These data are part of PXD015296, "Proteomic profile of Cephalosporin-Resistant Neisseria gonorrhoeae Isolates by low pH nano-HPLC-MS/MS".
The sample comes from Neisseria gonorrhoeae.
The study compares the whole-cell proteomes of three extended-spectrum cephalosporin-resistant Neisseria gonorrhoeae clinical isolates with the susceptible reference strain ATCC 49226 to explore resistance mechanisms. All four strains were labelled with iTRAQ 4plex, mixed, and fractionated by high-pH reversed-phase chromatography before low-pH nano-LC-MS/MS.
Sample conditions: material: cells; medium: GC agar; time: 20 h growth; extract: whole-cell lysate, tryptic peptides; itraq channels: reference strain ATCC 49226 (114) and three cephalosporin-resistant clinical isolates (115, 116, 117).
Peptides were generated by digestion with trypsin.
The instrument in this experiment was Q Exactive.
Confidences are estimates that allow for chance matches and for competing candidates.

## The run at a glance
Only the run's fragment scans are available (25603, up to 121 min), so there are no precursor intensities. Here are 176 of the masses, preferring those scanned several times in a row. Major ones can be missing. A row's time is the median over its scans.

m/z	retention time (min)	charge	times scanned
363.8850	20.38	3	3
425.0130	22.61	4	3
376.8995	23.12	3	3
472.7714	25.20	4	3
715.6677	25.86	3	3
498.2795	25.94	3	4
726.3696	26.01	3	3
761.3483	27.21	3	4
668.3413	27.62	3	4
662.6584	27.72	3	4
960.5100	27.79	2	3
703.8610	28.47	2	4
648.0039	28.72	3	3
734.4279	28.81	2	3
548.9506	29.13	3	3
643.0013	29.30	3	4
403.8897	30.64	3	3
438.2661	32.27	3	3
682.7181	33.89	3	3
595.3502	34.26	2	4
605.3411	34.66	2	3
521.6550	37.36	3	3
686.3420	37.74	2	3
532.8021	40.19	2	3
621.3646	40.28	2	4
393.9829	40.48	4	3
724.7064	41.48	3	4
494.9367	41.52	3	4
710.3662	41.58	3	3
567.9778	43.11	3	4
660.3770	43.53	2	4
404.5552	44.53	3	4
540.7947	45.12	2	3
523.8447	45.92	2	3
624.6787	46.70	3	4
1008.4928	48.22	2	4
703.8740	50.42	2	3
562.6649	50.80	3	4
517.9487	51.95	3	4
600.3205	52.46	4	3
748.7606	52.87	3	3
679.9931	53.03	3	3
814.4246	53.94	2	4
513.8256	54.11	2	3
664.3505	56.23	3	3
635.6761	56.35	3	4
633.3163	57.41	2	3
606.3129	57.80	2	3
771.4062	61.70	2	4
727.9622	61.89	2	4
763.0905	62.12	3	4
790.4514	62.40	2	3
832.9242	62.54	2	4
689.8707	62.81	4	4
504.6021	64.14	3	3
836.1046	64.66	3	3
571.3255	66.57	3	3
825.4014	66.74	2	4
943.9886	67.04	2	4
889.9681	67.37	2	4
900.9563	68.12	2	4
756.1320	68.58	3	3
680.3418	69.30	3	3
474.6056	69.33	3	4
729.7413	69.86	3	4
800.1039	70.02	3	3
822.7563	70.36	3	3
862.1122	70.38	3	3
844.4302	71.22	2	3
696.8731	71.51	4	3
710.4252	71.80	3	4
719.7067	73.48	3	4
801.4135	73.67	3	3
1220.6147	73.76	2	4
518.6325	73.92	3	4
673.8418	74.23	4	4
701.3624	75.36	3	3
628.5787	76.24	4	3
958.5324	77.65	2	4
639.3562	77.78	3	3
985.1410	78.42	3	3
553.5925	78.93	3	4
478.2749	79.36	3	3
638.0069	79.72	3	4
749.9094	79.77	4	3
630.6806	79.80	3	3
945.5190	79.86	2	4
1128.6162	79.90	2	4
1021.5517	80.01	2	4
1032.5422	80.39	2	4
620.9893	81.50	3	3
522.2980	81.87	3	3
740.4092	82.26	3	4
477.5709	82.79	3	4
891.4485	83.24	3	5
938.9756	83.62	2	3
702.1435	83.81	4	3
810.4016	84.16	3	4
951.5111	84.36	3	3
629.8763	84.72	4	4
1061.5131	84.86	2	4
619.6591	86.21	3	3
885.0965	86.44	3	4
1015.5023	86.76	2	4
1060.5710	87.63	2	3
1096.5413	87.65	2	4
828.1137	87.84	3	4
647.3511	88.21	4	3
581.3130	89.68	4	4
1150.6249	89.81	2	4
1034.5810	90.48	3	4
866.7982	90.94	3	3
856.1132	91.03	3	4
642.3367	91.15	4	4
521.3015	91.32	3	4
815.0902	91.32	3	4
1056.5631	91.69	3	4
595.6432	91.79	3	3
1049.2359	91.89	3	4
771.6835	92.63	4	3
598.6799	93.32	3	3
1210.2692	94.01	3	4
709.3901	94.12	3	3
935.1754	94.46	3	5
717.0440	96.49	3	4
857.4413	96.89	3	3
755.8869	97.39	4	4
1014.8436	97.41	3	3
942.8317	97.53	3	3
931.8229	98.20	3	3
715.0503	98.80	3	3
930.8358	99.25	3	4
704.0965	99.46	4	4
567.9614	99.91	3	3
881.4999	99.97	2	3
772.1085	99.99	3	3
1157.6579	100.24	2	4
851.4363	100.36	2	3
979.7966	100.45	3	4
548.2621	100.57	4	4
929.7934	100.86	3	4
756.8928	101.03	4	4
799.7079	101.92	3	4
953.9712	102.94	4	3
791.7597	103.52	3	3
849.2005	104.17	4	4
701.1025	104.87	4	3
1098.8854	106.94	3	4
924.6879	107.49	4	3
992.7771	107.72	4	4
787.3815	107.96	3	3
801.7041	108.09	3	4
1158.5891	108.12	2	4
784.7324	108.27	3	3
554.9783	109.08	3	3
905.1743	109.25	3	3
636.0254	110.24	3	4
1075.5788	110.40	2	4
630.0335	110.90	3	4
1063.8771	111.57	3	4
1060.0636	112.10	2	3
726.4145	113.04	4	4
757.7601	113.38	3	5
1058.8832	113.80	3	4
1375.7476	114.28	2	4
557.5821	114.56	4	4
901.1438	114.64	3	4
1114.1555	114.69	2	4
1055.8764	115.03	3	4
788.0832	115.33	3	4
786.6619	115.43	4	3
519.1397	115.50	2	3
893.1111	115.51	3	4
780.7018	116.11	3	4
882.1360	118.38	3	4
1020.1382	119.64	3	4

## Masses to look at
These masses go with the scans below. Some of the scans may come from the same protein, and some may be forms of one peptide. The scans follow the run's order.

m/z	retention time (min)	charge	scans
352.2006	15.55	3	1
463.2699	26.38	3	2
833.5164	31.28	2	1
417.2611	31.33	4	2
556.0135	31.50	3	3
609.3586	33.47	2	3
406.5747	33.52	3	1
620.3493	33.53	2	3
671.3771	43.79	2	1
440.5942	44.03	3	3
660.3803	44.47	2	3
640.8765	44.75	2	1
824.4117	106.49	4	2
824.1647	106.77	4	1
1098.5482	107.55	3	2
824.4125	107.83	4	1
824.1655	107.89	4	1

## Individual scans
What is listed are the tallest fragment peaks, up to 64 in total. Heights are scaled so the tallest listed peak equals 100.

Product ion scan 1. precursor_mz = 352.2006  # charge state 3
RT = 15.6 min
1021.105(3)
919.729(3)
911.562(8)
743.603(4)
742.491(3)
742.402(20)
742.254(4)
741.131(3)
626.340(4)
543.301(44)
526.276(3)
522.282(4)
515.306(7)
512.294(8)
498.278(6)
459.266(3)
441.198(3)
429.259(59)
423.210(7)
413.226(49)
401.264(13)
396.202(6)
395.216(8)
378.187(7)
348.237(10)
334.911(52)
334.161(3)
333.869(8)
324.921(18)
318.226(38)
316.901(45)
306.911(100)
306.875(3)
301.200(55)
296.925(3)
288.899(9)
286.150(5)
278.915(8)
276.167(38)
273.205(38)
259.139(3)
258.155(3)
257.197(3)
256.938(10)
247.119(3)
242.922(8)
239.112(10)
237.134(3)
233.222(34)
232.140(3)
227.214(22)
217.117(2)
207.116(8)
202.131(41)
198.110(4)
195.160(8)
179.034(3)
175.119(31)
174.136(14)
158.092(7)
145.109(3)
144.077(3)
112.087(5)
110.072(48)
Best candidate: (itraq4)-GVQNVHTR (prob. 0.99)
Source protein: Major ferric iron-binding protein (fbp, P17259)
Ions assigned:
mz,ion
110.072,Imm-H
112.087,Imm-R-NH3
145.109,whole tag
158.092,y1-NH3
174.136,a1
175.119,y1
198.110,y3-H2O++
202.131,b1
207.116,y3++
237.134,internal VH
239.112,internal HT
258.155,y2-H2O
259.139,y2-NH3
273.205,a2
276.167,y2
301.200,b2
395.216,y3-H2O
396.202,y3-NH3
401.264,a3
413.226,y3
429.259,b3
512.294,y4
515.306,a4
526.276,b4-NH3
543.301,b4
626.340,y5

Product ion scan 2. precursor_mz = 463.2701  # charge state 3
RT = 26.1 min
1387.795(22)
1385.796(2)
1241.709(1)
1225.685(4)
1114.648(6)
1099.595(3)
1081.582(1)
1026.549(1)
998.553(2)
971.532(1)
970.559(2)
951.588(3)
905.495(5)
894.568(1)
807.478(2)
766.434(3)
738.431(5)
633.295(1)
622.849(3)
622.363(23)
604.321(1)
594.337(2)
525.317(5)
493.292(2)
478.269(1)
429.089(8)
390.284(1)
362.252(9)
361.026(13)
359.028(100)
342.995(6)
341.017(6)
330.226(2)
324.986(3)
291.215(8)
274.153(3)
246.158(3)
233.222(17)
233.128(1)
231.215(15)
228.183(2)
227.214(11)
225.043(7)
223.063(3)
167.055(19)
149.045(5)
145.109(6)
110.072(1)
Best candidate: (itraq4)-EYGK(itraq4)PYAK(itraq4) (prob. 0.99)
Source protein: Major ferric iron-binding protein (fbp, P17259)
Ions assigned:
mz,ion
145.109,whole tag
246.158,a1
274.153,b1
291.215,y1
362.252,y2
525.317,y3
622.363,y4
766.434,b4
894.568,y5
951.588,y6
998.553,a6
1026.549,b6
1114.648,y7
1387.795,p

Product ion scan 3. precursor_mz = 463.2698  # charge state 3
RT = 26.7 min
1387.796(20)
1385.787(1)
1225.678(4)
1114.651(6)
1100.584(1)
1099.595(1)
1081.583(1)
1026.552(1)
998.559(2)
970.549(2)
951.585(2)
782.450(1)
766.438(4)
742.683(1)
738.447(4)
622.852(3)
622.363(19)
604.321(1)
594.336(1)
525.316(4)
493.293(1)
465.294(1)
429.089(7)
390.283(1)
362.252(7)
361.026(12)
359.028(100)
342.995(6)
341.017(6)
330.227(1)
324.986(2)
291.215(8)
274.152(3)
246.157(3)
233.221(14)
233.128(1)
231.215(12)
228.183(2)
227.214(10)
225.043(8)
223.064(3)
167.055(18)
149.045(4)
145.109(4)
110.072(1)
Same precursor as scan 2. Shared peaks include that scan's b4, b6, y1, y2, y3, y4, y6 and y7.
Best candidate: (itraq4)-EYGK(itraq4)PYAK(itraq4) (prob. 0.99)
Source protein: Major ferric iron-binding protein (fbp, P17259)
Ions assigned:
mz,ion
145.109,whole tag
246.157,a1
274.152,b1
291.215,y1
362.252,y2
525.316,y3
622.363,y4
766.438,b4
951.585,y6
998.559,a6
1026.552,b6
1114.651,y7
1387.796,p

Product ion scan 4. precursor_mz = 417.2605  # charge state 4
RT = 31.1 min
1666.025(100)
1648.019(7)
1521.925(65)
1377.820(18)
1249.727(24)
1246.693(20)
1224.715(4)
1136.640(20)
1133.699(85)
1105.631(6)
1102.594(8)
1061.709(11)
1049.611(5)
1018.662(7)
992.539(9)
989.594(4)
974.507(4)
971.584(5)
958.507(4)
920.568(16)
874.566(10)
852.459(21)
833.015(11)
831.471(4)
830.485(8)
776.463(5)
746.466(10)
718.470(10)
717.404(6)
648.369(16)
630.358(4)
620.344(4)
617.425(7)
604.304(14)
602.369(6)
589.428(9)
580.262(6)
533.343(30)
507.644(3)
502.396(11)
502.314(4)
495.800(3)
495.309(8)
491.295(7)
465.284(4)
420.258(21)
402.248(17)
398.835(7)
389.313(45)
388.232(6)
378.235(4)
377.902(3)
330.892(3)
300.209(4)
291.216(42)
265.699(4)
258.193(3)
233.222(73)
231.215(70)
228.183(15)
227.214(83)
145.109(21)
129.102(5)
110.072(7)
Best candidate: (itraq4)-K(itraq4)LSEK(itraq4)DLEK(itraq4) (prob. 0.99)
Source protein: Major ferric iron-binding protein (fbp, P17259)
Ions assigned:
mz,ion
145.109,whole tag
265.699,b2++
291.216,y1
300.209,b3-H2O++
389.313,a1
402.248,y2-H2O
420.258,y2
502.396,a2
533.343,y3
589.428,a3
604.304,internal SEK(itraq4)D
617.425,b3
630.358,y4-H2O
648.369,y4
718.470,a4
746.466,b4
920.568,y5
1018.662,b5
1049.611,y6
1133.699,b6
1136.640,y7
1249.727,y8
1666.025,p

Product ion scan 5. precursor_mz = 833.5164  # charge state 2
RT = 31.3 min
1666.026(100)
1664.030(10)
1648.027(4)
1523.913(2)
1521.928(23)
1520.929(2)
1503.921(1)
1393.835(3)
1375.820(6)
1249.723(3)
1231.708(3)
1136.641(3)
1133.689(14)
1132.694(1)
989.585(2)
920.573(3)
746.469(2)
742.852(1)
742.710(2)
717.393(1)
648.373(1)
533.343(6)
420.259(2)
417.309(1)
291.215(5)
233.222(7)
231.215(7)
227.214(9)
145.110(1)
The same neutral mass as scan 4, at another charge and at about the same time. Recurring here: scan 4's b6, y1, y2, y3, y4, y5, y7 and y8.
Best candidate: (itraq4)-K(itraq4)LSEK(itraq4)DLEK(itraq4) (prob. 0.99)
Source protein: Major ferric iron-binding protein (fbp, P17259)
Ions assigned:
mz,ion
145.110,whole tag
291.215,y1
417.309,b1
420.259,y2
533.343,y3
648.373,y4
746.469,b4
920.573,y5
1133.689,b6
1136.641,y7
1231.708,y8-H2O
1249.723,y8
1375.820,b8
1666.026,p

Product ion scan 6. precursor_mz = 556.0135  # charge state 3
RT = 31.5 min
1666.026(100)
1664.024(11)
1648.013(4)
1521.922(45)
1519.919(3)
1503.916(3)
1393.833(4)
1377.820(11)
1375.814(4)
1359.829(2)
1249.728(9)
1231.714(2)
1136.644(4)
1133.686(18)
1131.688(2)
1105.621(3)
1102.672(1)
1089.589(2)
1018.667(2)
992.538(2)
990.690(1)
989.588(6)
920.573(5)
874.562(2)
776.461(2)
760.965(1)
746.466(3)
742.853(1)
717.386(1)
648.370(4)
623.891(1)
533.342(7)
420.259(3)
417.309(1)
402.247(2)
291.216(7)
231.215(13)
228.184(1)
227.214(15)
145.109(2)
The same neutral mass as scan 5, in a different charge state and at about the same time. Shared peaks include that scan's b8, y1, y2, y3, y4, y5, y7 and y8.
Best candidate: (itraq4)-K(itraq4)LSEK(itraq4)DLEK(itraq4) (prob. 0.99)
Source protein: Major ferric iron-binding protein (fbp, P17259)
Ions assigned:
mz,ion
145.109,whole tag
291.216,y1
402.247,y2-H2O
417.309,b1
420.259,y2
533.342,y3
623.891,b7++
648.370,y4
746.466,b4
920.573,y5
1018.667,b5
1133.686,b6
1136.644,y7
1231.714,y8-H2O
1249.728,y8
1375.814,b8
1666.026,p

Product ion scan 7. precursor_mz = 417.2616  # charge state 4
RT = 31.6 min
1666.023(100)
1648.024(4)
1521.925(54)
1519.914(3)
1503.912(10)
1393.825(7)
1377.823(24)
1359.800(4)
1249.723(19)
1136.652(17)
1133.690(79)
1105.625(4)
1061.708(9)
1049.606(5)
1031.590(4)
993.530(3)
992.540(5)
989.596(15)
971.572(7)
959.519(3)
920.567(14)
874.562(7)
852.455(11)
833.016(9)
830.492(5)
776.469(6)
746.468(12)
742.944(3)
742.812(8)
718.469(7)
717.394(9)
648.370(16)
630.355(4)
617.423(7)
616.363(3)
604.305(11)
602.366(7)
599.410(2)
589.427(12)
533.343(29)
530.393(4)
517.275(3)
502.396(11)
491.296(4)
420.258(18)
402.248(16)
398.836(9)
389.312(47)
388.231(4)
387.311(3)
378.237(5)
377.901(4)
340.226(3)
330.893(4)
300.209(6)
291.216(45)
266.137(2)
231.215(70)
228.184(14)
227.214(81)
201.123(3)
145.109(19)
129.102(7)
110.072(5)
The same neutral mass as scan 5, in a different charge state and at about the same time. The peaks in common include scan 5's b6, y1, y2, y3, y4, y5, y7 and y8.
Best candidate: (itraq4)-K(itraq4)LSEK(itraq4)DLEK(itraq4) (prob. 0.99)
Source protein: Major ferric iron-binding protein (fbp, P17259)
Ions assigned:
mz,ion
145.109,whole tag
291.216,y1
300.209,b3-H2O++
340.226,b5+++
389.312,a1
402.248,y2-H2O
420.258,y2
502.396,a2
517.275,internal EK(itraq4)D
530.393,b2
533.343,y3
589.427,a3
599.410,b3-H2O
602.366,internal LSEK(itraq4)
604.305,internal SEK(itraq4)D
616.363,y8-H2O++
617.423,b3
630.355,y4-H2O
648.370,y4
718.469,a4
746.468,b4
920.567,y5
1031.590,y6-H2O
1049.606,y6
1133.690,b6
1136.652,y7
1249.723,y8
1666.023,p

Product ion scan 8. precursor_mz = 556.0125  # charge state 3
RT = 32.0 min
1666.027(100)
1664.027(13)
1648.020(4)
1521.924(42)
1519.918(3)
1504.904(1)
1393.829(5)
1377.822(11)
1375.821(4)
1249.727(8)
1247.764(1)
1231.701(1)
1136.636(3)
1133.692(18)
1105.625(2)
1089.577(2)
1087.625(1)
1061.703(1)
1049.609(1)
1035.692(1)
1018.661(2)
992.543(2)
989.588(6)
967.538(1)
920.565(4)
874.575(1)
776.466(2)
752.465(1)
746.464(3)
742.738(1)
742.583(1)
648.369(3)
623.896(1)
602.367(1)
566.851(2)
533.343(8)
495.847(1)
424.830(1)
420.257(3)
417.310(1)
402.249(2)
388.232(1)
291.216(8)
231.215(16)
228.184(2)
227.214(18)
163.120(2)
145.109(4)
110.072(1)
Same neutral mass as scan 7, at another charge and at about the same time. The peaks in common include that scan's y1, y2, y3, y4, y5, y6, y7 and y8.
Best candidate: (itraq4)-K(itraq4)LSEK(itraq4)DLEK(itraq4) (prob. 0.99)
Source protein: Major ferric iron-binding protein (fbp, P17259)
Ions assigned:
mz,ion
145.109,whole tag
291.216,y1
402.249,y2-H2O
417.310,b1
420.257,y2
533.343,y3
602.367,internal LSEK(itraq4)
623.896,b7++
648.369,y4
746.464,b4
920.565,y5
1018.661,b5
1049.609,y6
1133.692,b6
1136.636,y7
1231.701,y8-H2O
1249.727,y8
1375.821,b8
1666.027,p

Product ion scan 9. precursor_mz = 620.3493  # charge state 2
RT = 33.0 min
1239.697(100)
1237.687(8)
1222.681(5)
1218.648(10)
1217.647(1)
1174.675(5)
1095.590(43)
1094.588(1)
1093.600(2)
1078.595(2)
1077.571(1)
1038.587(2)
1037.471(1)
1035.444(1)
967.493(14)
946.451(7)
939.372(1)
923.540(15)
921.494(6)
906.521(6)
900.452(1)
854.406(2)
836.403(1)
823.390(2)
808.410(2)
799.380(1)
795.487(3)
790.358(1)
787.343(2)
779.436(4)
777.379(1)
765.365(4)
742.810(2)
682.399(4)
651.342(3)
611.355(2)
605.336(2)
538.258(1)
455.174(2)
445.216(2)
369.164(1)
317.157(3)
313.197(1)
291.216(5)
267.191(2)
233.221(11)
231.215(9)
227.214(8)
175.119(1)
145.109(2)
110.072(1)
Best candidate: no reliable match

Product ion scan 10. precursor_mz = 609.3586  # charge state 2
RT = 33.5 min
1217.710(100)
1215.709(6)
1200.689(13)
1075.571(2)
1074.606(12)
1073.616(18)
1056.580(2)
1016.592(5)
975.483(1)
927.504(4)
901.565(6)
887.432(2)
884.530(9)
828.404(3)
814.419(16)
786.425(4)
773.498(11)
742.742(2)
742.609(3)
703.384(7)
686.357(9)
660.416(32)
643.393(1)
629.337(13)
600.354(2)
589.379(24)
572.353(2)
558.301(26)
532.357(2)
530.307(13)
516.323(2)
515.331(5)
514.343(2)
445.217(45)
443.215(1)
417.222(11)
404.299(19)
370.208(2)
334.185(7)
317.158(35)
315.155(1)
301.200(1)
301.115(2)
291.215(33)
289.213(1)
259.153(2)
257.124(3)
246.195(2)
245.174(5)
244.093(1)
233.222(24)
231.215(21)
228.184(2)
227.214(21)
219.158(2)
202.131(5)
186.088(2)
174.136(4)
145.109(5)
Best candidate: (itraq4)-GDQLAGQIK(itraq4) (prob. 0.99)
Source protein: Major ferric iron-binding protein (fbp, P17259)
Ions assigned:
mz,ion
145.109,whole tag
174.136,a1
186.088,internal GQ
202.131,b1
244.093,internal DQ
257.124,internal AGQ
291.215,y1
317.158,b2
370.208,internal QLAG
404.299,y2
417.222,a3
445.217,b3
515.331,y3-NH3
530.307,a4
532.357,y3
558.301,b4
572.353,y4-NH3
589.379,y4
600.354,p-H2O++
629.337,b5
643.393,y5-NH3
660.416,y5
686.357,b6
773.498,y6
786.425,a7
814.419,b7
884.530,y7-NH3
901.565,y7
927.504,b8
1016.592,y8
1217.710,p

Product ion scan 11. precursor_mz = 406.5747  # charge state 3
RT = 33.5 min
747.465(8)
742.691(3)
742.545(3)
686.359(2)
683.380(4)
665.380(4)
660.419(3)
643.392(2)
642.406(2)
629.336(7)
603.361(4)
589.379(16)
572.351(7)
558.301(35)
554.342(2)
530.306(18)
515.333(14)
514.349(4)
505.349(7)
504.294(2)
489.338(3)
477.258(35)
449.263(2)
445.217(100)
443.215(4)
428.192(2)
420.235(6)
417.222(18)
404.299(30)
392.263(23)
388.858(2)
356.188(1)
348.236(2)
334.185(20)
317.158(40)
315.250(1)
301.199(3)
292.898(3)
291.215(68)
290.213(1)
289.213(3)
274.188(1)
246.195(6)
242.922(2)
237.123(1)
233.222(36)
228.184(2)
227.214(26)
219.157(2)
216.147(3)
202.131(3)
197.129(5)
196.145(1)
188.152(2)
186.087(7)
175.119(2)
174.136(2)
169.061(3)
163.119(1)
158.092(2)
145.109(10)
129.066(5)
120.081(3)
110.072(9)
The same neutral mass as scan 10, in a different charge state and at about the same time. The peaks in common include scan 10's b3, b4, b5, b6, y1, y2, y4 and y5.
Best candidate: (itraq4)-GDQLAGQIK(itraq4) (prob. 0.99)
Source protein: Major ferric iron-binding protein (fbp, P17259)
Ions assigned:
mz,ion
129.066,internal AG
145.109,whole tag
158.092,internal GQ-CO
174.136,a1
186.087,internal GQ
202.131,b1
274.188,y1-NH3
291.215,y1
317.158,b2
404.299,y2
417.222,a3
428.192,b3-NH3
445.217,b3
514.349,y3-H2O
515.333,y3-NH3
530.306,a4
558.301,b4
572.351,y4-NH3
589.379,y4
629.336,b5
643.392,y5-NH3
660.419,y5
686.359,b6
Likely also present: (itraq4)-AFGGPHITK(itraq4), 3+, precursor 405.91. Ions: y2 392.263, b3 420.235, b4 477.258, y3 505.349, y4 642.406

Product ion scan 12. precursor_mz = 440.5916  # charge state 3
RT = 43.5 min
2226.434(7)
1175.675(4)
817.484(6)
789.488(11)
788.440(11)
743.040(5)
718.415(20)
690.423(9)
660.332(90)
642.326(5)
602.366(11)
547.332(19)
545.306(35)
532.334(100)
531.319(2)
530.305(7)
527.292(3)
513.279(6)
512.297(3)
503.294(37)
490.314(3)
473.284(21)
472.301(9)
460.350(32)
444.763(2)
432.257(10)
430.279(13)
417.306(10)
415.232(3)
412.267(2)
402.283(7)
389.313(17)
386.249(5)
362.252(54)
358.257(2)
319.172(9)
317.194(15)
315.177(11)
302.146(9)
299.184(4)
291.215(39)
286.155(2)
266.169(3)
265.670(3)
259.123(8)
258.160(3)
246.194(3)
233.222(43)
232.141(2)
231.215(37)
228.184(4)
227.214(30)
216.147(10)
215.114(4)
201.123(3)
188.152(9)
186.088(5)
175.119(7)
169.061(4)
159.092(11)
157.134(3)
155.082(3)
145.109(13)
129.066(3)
Best candidate: (itraq4)-K(itraq4)DWVALSGR (prob. 0.90)
Source protein: Major ferric iron-binding protein (fbp, P17259)
Ions assigned:
mz,ion
145.109,whole tag
159.092,Imm-W
175.119,y1
215.114,y2-NH3
232.141,y2
258.160,b2-NH3++
302.146,y3-NH3
319.172,y3
389.313,a1
415.232,y4-NH3
417.306,b1
432.257,y4
444.763,b5++
503.294,y5
532.334,b2
602.366,y6
690.423,a3
718.415,b3
788.440,y7
789.488,a4
817.484,b4
Likely also present: (itraq4)-ATLDDLGQAK(itraq4), 3+, precursor 440.59. Ions: y1 291.215, b2 317.194, y2 362.252, b3 430.279, y3 490.314, b4 545.306, y4 547.332, b5 660.332

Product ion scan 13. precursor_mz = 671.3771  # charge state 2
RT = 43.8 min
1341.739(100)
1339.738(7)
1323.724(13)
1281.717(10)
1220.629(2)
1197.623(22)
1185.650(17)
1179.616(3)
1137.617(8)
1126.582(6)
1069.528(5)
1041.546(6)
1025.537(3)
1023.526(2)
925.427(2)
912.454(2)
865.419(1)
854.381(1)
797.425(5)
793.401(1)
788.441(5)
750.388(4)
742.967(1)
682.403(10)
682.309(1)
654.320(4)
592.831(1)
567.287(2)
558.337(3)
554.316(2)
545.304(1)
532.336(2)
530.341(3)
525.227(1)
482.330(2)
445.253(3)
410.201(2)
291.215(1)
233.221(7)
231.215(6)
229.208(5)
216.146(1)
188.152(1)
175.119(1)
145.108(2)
Best candidate: unknown

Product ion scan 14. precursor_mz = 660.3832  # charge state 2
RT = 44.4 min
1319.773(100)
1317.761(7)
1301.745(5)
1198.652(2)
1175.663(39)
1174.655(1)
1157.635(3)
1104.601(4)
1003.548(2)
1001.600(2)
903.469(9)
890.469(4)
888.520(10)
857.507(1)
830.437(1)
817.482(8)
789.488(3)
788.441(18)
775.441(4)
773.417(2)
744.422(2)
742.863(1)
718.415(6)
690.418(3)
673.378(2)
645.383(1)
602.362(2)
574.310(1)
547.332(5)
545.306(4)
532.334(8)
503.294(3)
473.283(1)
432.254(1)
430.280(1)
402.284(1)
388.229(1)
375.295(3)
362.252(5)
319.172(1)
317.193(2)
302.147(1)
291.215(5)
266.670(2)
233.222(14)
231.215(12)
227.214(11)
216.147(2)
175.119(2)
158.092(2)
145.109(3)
The same neutral mass as scan 12, at another charge. Recurring here: that scan's b3, b4, y1, y3, y4, y5, y6 and y7.
Best candidate: (itraq4)-K(itraq4)DWVALSGR (prob. 0.90)
Source protein: Major ferric iron-binding protein (fbp, P17259)
Ions assigned:
mz,ion
145.109,whole tag
158.092,y1-NH3
175.119,y1
302.147,y3-NH3
319.172,y3
432.254,y4
503.294,y5
532.334,b2
602.362,y6
690.418,a3
718.415,b3
788.441,y7
789.488,a4
817.482,b4
888.520,b5
903.469,y8
1001.600,b6
1319.773,p
Likely also present: (itraq4)-ATLDDLGQAK(itraq4), 2+, precursor 660.38. Ions: y1 291.215, b2 317.193, y2 362.252, b3 430.280, b4 545.306, y4 547.332, b6 773.417, y6 775.441, b7 830.437, y7 890.469, y8 1003.548, y9 1104.601

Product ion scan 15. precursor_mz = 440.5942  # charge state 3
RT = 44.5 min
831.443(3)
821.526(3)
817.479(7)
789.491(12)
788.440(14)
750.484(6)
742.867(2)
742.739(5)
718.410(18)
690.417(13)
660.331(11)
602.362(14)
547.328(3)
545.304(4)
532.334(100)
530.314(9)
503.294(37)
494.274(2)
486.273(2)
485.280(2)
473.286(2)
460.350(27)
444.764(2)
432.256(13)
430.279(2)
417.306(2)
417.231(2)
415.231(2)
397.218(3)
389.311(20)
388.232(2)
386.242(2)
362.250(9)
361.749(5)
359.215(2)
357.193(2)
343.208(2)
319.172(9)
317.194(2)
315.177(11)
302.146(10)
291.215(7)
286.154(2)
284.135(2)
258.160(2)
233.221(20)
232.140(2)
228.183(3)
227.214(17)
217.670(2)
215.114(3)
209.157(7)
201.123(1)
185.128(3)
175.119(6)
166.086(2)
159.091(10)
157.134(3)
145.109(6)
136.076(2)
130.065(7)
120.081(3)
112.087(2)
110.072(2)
The same precursor as scan 12. Shared peaks include that scan's b5++, y1, y2, y3, y4, y5, y6 and y7.
Best candidate: (itraq4)-K(itraq4)DWVALSGR (prob. 0.99)
Source protein: Major ferric iron-binding protein (fbp, P17259)
Ions assigned:
mz,ion
112.087,Imm-R-NH3
145.109,whole tag
157.134,internal AL-CO
159.091,Imm-W
175.119,y1
185.128,internal AL
201.123,internal LS
209.157,b1++
215.114,y2-NH3
232.140,y2
258.160,b2-NH3++
286.154,internal WV
302.146,y3-NH3
319.172,y3
357.193,internal WVA
389.311,a1
415.231,y4-NH3
417.306,b1
432.256,y4
444.764,b5++
485.280,y5-H2O
503.294,y5
532.334,b2
602.362,y6
690.417,a3
718.410,b3
788.440,y7
789.491,a4
817.479,b4

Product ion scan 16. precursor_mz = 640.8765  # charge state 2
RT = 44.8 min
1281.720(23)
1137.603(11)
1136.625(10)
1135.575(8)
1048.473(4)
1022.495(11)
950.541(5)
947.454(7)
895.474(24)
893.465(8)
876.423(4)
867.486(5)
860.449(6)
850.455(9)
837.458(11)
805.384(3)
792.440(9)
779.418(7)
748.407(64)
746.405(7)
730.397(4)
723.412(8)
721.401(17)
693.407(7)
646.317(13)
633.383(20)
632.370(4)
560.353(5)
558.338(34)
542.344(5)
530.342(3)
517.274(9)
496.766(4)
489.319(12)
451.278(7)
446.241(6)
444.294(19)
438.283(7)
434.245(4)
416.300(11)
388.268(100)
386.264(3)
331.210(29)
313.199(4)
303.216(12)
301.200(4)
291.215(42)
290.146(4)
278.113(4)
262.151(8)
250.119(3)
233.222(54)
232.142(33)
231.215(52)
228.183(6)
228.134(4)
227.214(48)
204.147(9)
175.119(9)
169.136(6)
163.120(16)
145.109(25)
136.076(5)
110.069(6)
Best candidate: (itraq4)-SVLNYATPK(itraq4) (prob. 0.99)
Source protein: Major ferric iron-binding protein (fbp, P17259)
Ions assigned:
mz,ion
136.076,Imm-Y
145.109,whole tag
204.147,a1
228.134,internal LN
232.142,b1
250.119,internal NY-CO
278.113,internal NY
291.215,y1
303.216,a2
313.199,b2-H2O
331.210,b2
388.268,y2
416.300,a3
444.294,b3
489.319,y3
530.342,a4
542.344,y4-H2O
558.338,b4
560.353,y4
632.370,p-NH3++
693.407,a5
721.401,b5
723.412,y5
792.440,b6
837.458,y6
950.541,y7

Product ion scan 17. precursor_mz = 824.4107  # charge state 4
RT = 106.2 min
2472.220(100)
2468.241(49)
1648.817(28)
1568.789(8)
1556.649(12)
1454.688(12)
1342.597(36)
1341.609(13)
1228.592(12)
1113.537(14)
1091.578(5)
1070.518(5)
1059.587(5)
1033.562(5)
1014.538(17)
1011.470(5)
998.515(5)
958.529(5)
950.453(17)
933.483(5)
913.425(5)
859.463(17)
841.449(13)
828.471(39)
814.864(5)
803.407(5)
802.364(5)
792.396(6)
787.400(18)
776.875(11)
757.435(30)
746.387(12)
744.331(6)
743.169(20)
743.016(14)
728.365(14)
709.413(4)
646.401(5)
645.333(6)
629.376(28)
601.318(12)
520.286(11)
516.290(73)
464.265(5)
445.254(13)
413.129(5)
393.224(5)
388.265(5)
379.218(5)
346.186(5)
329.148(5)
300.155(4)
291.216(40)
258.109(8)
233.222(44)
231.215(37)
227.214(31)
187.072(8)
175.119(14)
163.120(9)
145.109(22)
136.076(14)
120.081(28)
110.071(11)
Best candidate: (itraq4)-NSVALQAVEN(deam)GEIDAALINNYYWHAFAR (prob. 0.70); or (itraq4)-NSVALQAVENGEIDAALINN(deam)YYWHAFAR (prob. 0.15); or (itraq4)-NSVALQAVENGEIDAALIN(deam)NYYWHAFAR (prob. 0.05)
Positional isomers that this scan does not fully resolve.
Source protein: Major ferric iron-binding protein (fbp, P17259)
Ions assigned, taking the likeliest candidate:
mz,ion
110.071,Imm-H
120.081,Imm-F
136.076,Imm-Y
145.109,whole tag
175.119,y1
258.109,internal DAA
300.155,internal AVE
346.186,b2
393.224,y3
445.254,b3
464.265,y4
516.290,b4
601.318,y5
629.376,b5
757.435,b6
787.400,y6
828.471,b7
950.453,y7
1113.537,y8
1341.609,y10
1454.688,y11

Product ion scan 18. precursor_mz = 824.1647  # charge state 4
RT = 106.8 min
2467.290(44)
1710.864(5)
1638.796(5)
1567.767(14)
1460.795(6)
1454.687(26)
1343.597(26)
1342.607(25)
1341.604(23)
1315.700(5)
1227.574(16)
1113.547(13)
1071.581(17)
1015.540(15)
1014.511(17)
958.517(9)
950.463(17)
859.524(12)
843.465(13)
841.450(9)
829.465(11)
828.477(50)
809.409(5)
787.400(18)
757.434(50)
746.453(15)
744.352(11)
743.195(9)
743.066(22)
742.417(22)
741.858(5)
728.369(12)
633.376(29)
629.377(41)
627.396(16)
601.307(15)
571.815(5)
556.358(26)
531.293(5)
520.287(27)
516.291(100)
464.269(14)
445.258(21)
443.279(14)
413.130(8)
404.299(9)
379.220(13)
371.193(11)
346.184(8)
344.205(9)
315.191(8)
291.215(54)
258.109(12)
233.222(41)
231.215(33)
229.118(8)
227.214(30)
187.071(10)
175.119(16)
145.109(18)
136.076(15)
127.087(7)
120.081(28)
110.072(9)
Best candidate: (itraq4)-NSVALQAVENGEIDAALINNYYWHAFAR (prob. 0.99)
Source protein: Major ferric iron-binding protein (fbp, P17259)
Ions assigned:
mz,ion
110.072,Imm-H
120.081,Imm-F
136.076,Imm-Y
145.109,whole tag
175.119,y1
187.071,internal GE
229.118,internal VE
258.109,internal DAA
346.184,b2
371.193,internal IDAA
445.258,b3
464.269,y4
516.291,b4
629.377,b5
757.434,b6
787.400,y6
828.477,b7
950.463,y7
1113.547,y8
1227.574,y9
1341.604,y10
1342.607,y10 isotope
1454.687,y11
1567.767,y12
1638.796,y13

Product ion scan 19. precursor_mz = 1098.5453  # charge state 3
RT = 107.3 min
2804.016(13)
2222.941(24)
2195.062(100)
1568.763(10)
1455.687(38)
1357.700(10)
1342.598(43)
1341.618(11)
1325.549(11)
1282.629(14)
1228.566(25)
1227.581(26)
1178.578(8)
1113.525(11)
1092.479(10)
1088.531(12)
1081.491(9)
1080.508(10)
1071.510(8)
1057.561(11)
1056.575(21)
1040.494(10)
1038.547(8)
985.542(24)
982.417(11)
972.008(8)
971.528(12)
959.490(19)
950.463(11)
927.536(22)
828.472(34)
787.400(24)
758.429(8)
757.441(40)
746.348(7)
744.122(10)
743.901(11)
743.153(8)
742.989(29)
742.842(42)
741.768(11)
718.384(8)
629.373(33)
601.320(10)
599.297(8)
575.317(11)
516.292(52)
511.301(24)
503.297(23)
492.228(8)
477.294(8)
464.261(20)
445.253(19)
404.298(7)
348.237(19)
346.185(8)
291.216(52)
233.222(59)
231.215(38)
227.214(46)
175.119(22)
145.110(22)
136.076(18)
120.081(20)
The same neutral mass as scan 18, in a different charge state and at about the same time. Shared peaks include scan 18's b7, y1, y4, y6, y7, y8, y9 and y10.
Best candidate: (itraq4)-NSVALQAVENGEIDAALINNYYWHAFAR (prob. 0.90)
Source protein: Major ferric iron-binding protein (fbp, P17259)
Ions assigned:
mz,ion
120.081,Imm-F
136.076,Imm-Y
145.110,whole tag
175.119,y1
346.185,b2
445.253,b3
464.261,y4
516.292,b4
601.320,y5
629.373,b5
757.441,b6
787.400,y6
828.472,b7
927.536,b8
950.463,y7
1056.575,b9
1113.525,y8
1227.581,y9
1341.618,y10

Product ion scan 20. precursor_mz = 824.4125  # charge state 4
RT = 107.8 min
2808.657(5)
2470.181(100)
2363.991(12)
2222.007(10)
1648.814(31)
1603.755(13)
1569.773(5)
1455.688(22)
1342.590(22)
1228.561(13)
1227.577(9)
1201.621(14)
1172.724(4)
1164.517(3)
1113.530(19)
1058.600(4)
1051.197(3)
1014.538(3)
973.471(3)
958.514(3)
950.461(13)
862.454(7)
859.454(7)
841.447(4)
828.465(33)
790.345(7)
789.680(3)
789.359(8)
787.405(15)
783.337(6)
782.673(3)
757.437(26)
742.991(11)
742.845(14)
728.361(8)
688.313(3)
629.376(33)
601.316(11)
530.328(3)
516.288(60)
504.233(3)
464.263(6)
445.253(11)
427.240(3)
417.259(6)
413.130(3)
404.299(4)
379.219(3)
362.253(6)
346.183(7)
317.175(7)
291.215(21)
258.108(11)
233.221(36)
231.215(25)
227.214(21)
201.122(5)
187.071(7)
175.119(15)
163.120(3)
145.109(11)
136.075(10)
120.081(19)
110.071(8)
Against scan 18, this peptide measures about 0.99 Da heavier. Recurring here: that scan's b5, b6, b7, y1, y4, y6, y7 and y8. Moved by the same mass: scan 18's y9 to 1228.561, y10 to 1342.590, y11 to 1455.688.
Best candidate: (itraq4)-NSVALQAVENGEIDAALINN(deam)YYWHAFAR (prob. 0.50); or (itraq4)-NSVALQAVENGEIDAALIN(deam)NYYWHAFAR (prob. 0.45)
Positional isomers that this scan does not fully resolve.
Source protein: Major ferric iron-binding protein (fbp, P17259)
Ions assigned, taking the likeliest candidate:
mz,ion
110.071,Imm-H
120.081,Imm-F
136.075,Imm-Y
145.109,whole tag
175.119,y1
187.071,internal GE
258.108,internal DAA
346.183,b2
417.259,a3
427.240,b3-H2O
445.253,b3
464.263,y4
516.288,b4
601.316,y5
629.376,b5
757.437,b6
787.405,y6
828.465,b7
950.461,y7
1113.530,y8
1228.561,y9
1342.590,y10
1455.688,y11
2222.007,y19-NH3

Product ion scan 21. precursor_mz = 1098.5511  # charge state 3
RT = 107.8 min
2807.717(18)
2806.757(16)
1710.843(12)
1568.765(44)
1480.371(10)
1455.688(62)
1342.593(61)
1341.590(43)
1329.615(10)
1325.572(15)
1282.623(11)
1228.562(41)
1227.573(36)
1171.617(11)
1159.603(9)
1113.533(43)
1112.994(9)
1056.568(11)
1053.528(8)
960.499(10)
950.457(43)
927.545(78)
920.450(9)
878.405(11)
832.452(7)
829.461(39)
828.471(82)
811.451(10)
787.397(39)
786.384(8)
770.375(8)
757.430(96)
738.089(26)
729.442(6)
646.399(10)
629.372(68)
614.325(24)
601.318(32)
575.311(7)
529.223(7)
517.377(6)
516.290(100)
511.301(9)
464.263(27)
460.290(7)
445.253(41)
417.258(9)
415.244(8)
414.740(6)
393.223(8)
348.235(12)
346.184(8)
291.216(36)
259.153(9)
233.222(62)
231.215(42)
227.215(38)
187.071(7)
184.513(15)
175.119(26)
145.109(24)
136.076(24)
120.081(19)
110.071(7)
The same neutral mass as scan 18, in a different charge state. Recurring here: that scan's b7, y1, y4, y6, y7, y8, y9 and y10.
Best candidate: (itraq4)-NSVALQAVENGEIDAALINNYYWHAFAR (prob. 0.99)
Source protein: Major ferric iron-binding protein (fbp, P17259)
Ions assigned:
mz,ion
110.071,Imm-H
120.081,Imm-F
136.076,Imm-Y
145.109,whole tag
175.119,y1
187.071,internal GE
259.153,b1
346.184,b2
393.223,y3
417.258,a3
445.253,b3
464.263,y4
516.290,b4
601.318,y5
629.372,b5
729.442,a6
757.430,b6
770.375,y6-NH3
787.397,y6
811.451,b7-NH3
828.471,b7
927.545,b8
950.457,y7
960.499,y16-H2O++
1053.528,y18-H2O++
1056.568,b9
1113.533,y8
1227.573,y9
1341.590,y10
1342.593,y10 isotope

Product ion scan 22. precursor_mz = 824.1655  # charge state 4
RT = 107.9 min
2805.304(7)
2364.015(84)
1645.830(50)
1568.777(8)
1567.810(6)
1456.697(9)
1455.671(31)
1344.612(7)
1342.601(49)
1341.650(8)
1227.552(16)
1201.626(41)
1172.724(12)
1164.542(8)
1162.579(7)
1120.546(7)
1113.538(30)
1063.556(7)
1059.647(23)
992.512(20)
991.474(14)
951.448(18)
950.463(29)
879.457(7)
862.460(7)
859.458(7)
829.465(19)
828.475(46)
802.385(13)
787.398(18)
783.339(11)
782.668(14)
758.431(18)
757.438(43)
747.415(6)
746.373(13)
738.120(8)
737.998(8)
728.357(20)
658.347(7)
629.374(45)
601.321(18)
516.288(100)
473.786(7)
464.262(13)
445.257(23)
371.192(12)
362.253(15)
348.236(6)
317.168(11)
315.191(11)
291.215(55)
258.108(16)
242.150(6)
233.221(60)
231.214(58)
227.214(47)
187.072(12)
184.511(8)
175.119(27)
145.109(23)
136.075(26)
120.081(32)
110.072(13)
Same neutral mass as scan 21, at another charge and at about the same time. The peaks in common include that scan's b7, y1, y4, y5, y6, y7, y8 and y9.
Best candidate: (itraq4)-NSVALQAVENGEIDAALINNYYWHAFAR (prob. 0.90)
Source protein: Major ferric iron-binding protein (fbp, P17259)
Ions assigned:
mz,ion
110.072,Imm-H
120.081,Imm-F
136.075,Imm-Y
145.109,whole tag
175.119,y1
258.108,internal DAA
371.192,internal IDAA
445.257,b3
464.262,y4
516.288,b4
601.321,y5
629.374,b5
757.438,b6
787.398,y6
828.475,b7
950.463,y7
1113.538,y8
1227.552,y9
1567.810,y12

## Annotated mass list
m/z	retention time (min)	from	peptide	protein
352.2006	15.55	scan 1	(itraq4)-GVQNVHTR	fbp
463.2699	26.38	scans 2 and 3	(itraq4)-EYGK(itraq4)PYAK(itraq4)	fbp
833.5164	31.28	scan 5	(itraq4)-K(itraq4)LSEK(itraq4)DLEK(itraq4)	fbp
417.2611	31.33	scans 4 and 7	(itraq4)-K(itraq4)LSEK(itraq4)DLEK(itraq4)	fbp
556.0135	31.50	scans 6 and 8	(itraq4)-K(itraq4)LSEK(itraq4)DLEK(itraq4)	fbp
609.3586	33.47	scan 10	(itraq4)-GDQLAGQIK(itraq4)	fbp
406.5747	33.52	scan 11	(itraq4)-GDQLAGQIK(itraq4)	fbp
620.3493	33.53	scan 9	unknown	-
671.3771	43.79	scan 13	unknown	-
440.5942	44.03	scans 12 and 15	(itraq4)-K(itraq4)DWVALSGR	fbp
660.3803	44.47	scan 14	(itraq4)-K(itraq4)DWVALSGR	fbp
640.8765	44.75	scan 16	(itraq4)-SVLNYATPK(itraq4)	fbp
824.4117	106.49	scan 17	(itraq4)-NSVALQAVEN(deam)GEIDAALINNYYWHAFAR (site uncertain)	fbp
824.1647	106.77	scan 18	(itraq4)-NSVALQAVENGEIDAALINNYYWHAFAR	fbp
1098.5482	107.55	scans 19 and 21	(itraq4)-NSVALQAVENGEIDAALINNYYWHAFAR	fbp
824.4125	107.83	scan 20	(itraq4)-NSVALQAVENGEIDAALINN(deam)YYWHAFAR (site uncertain)	fbp
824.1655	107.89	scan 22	(itraq4)-NSVALQAVENGEIDAALINNYYWHAFAR	fbp

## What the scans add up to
- Scans 1, 2, 3, 4, 5, 6, 7, 8, 10, 11, 12, 14, 15, 16, 17, 18, 19, 20, 21 and 22: 7 peptides of Major ferric iron-binding protein (fbp, P17259). These scans cover residues 57-65, 115-123, 133-150, 189-224 and 227-234 of its 330 residues.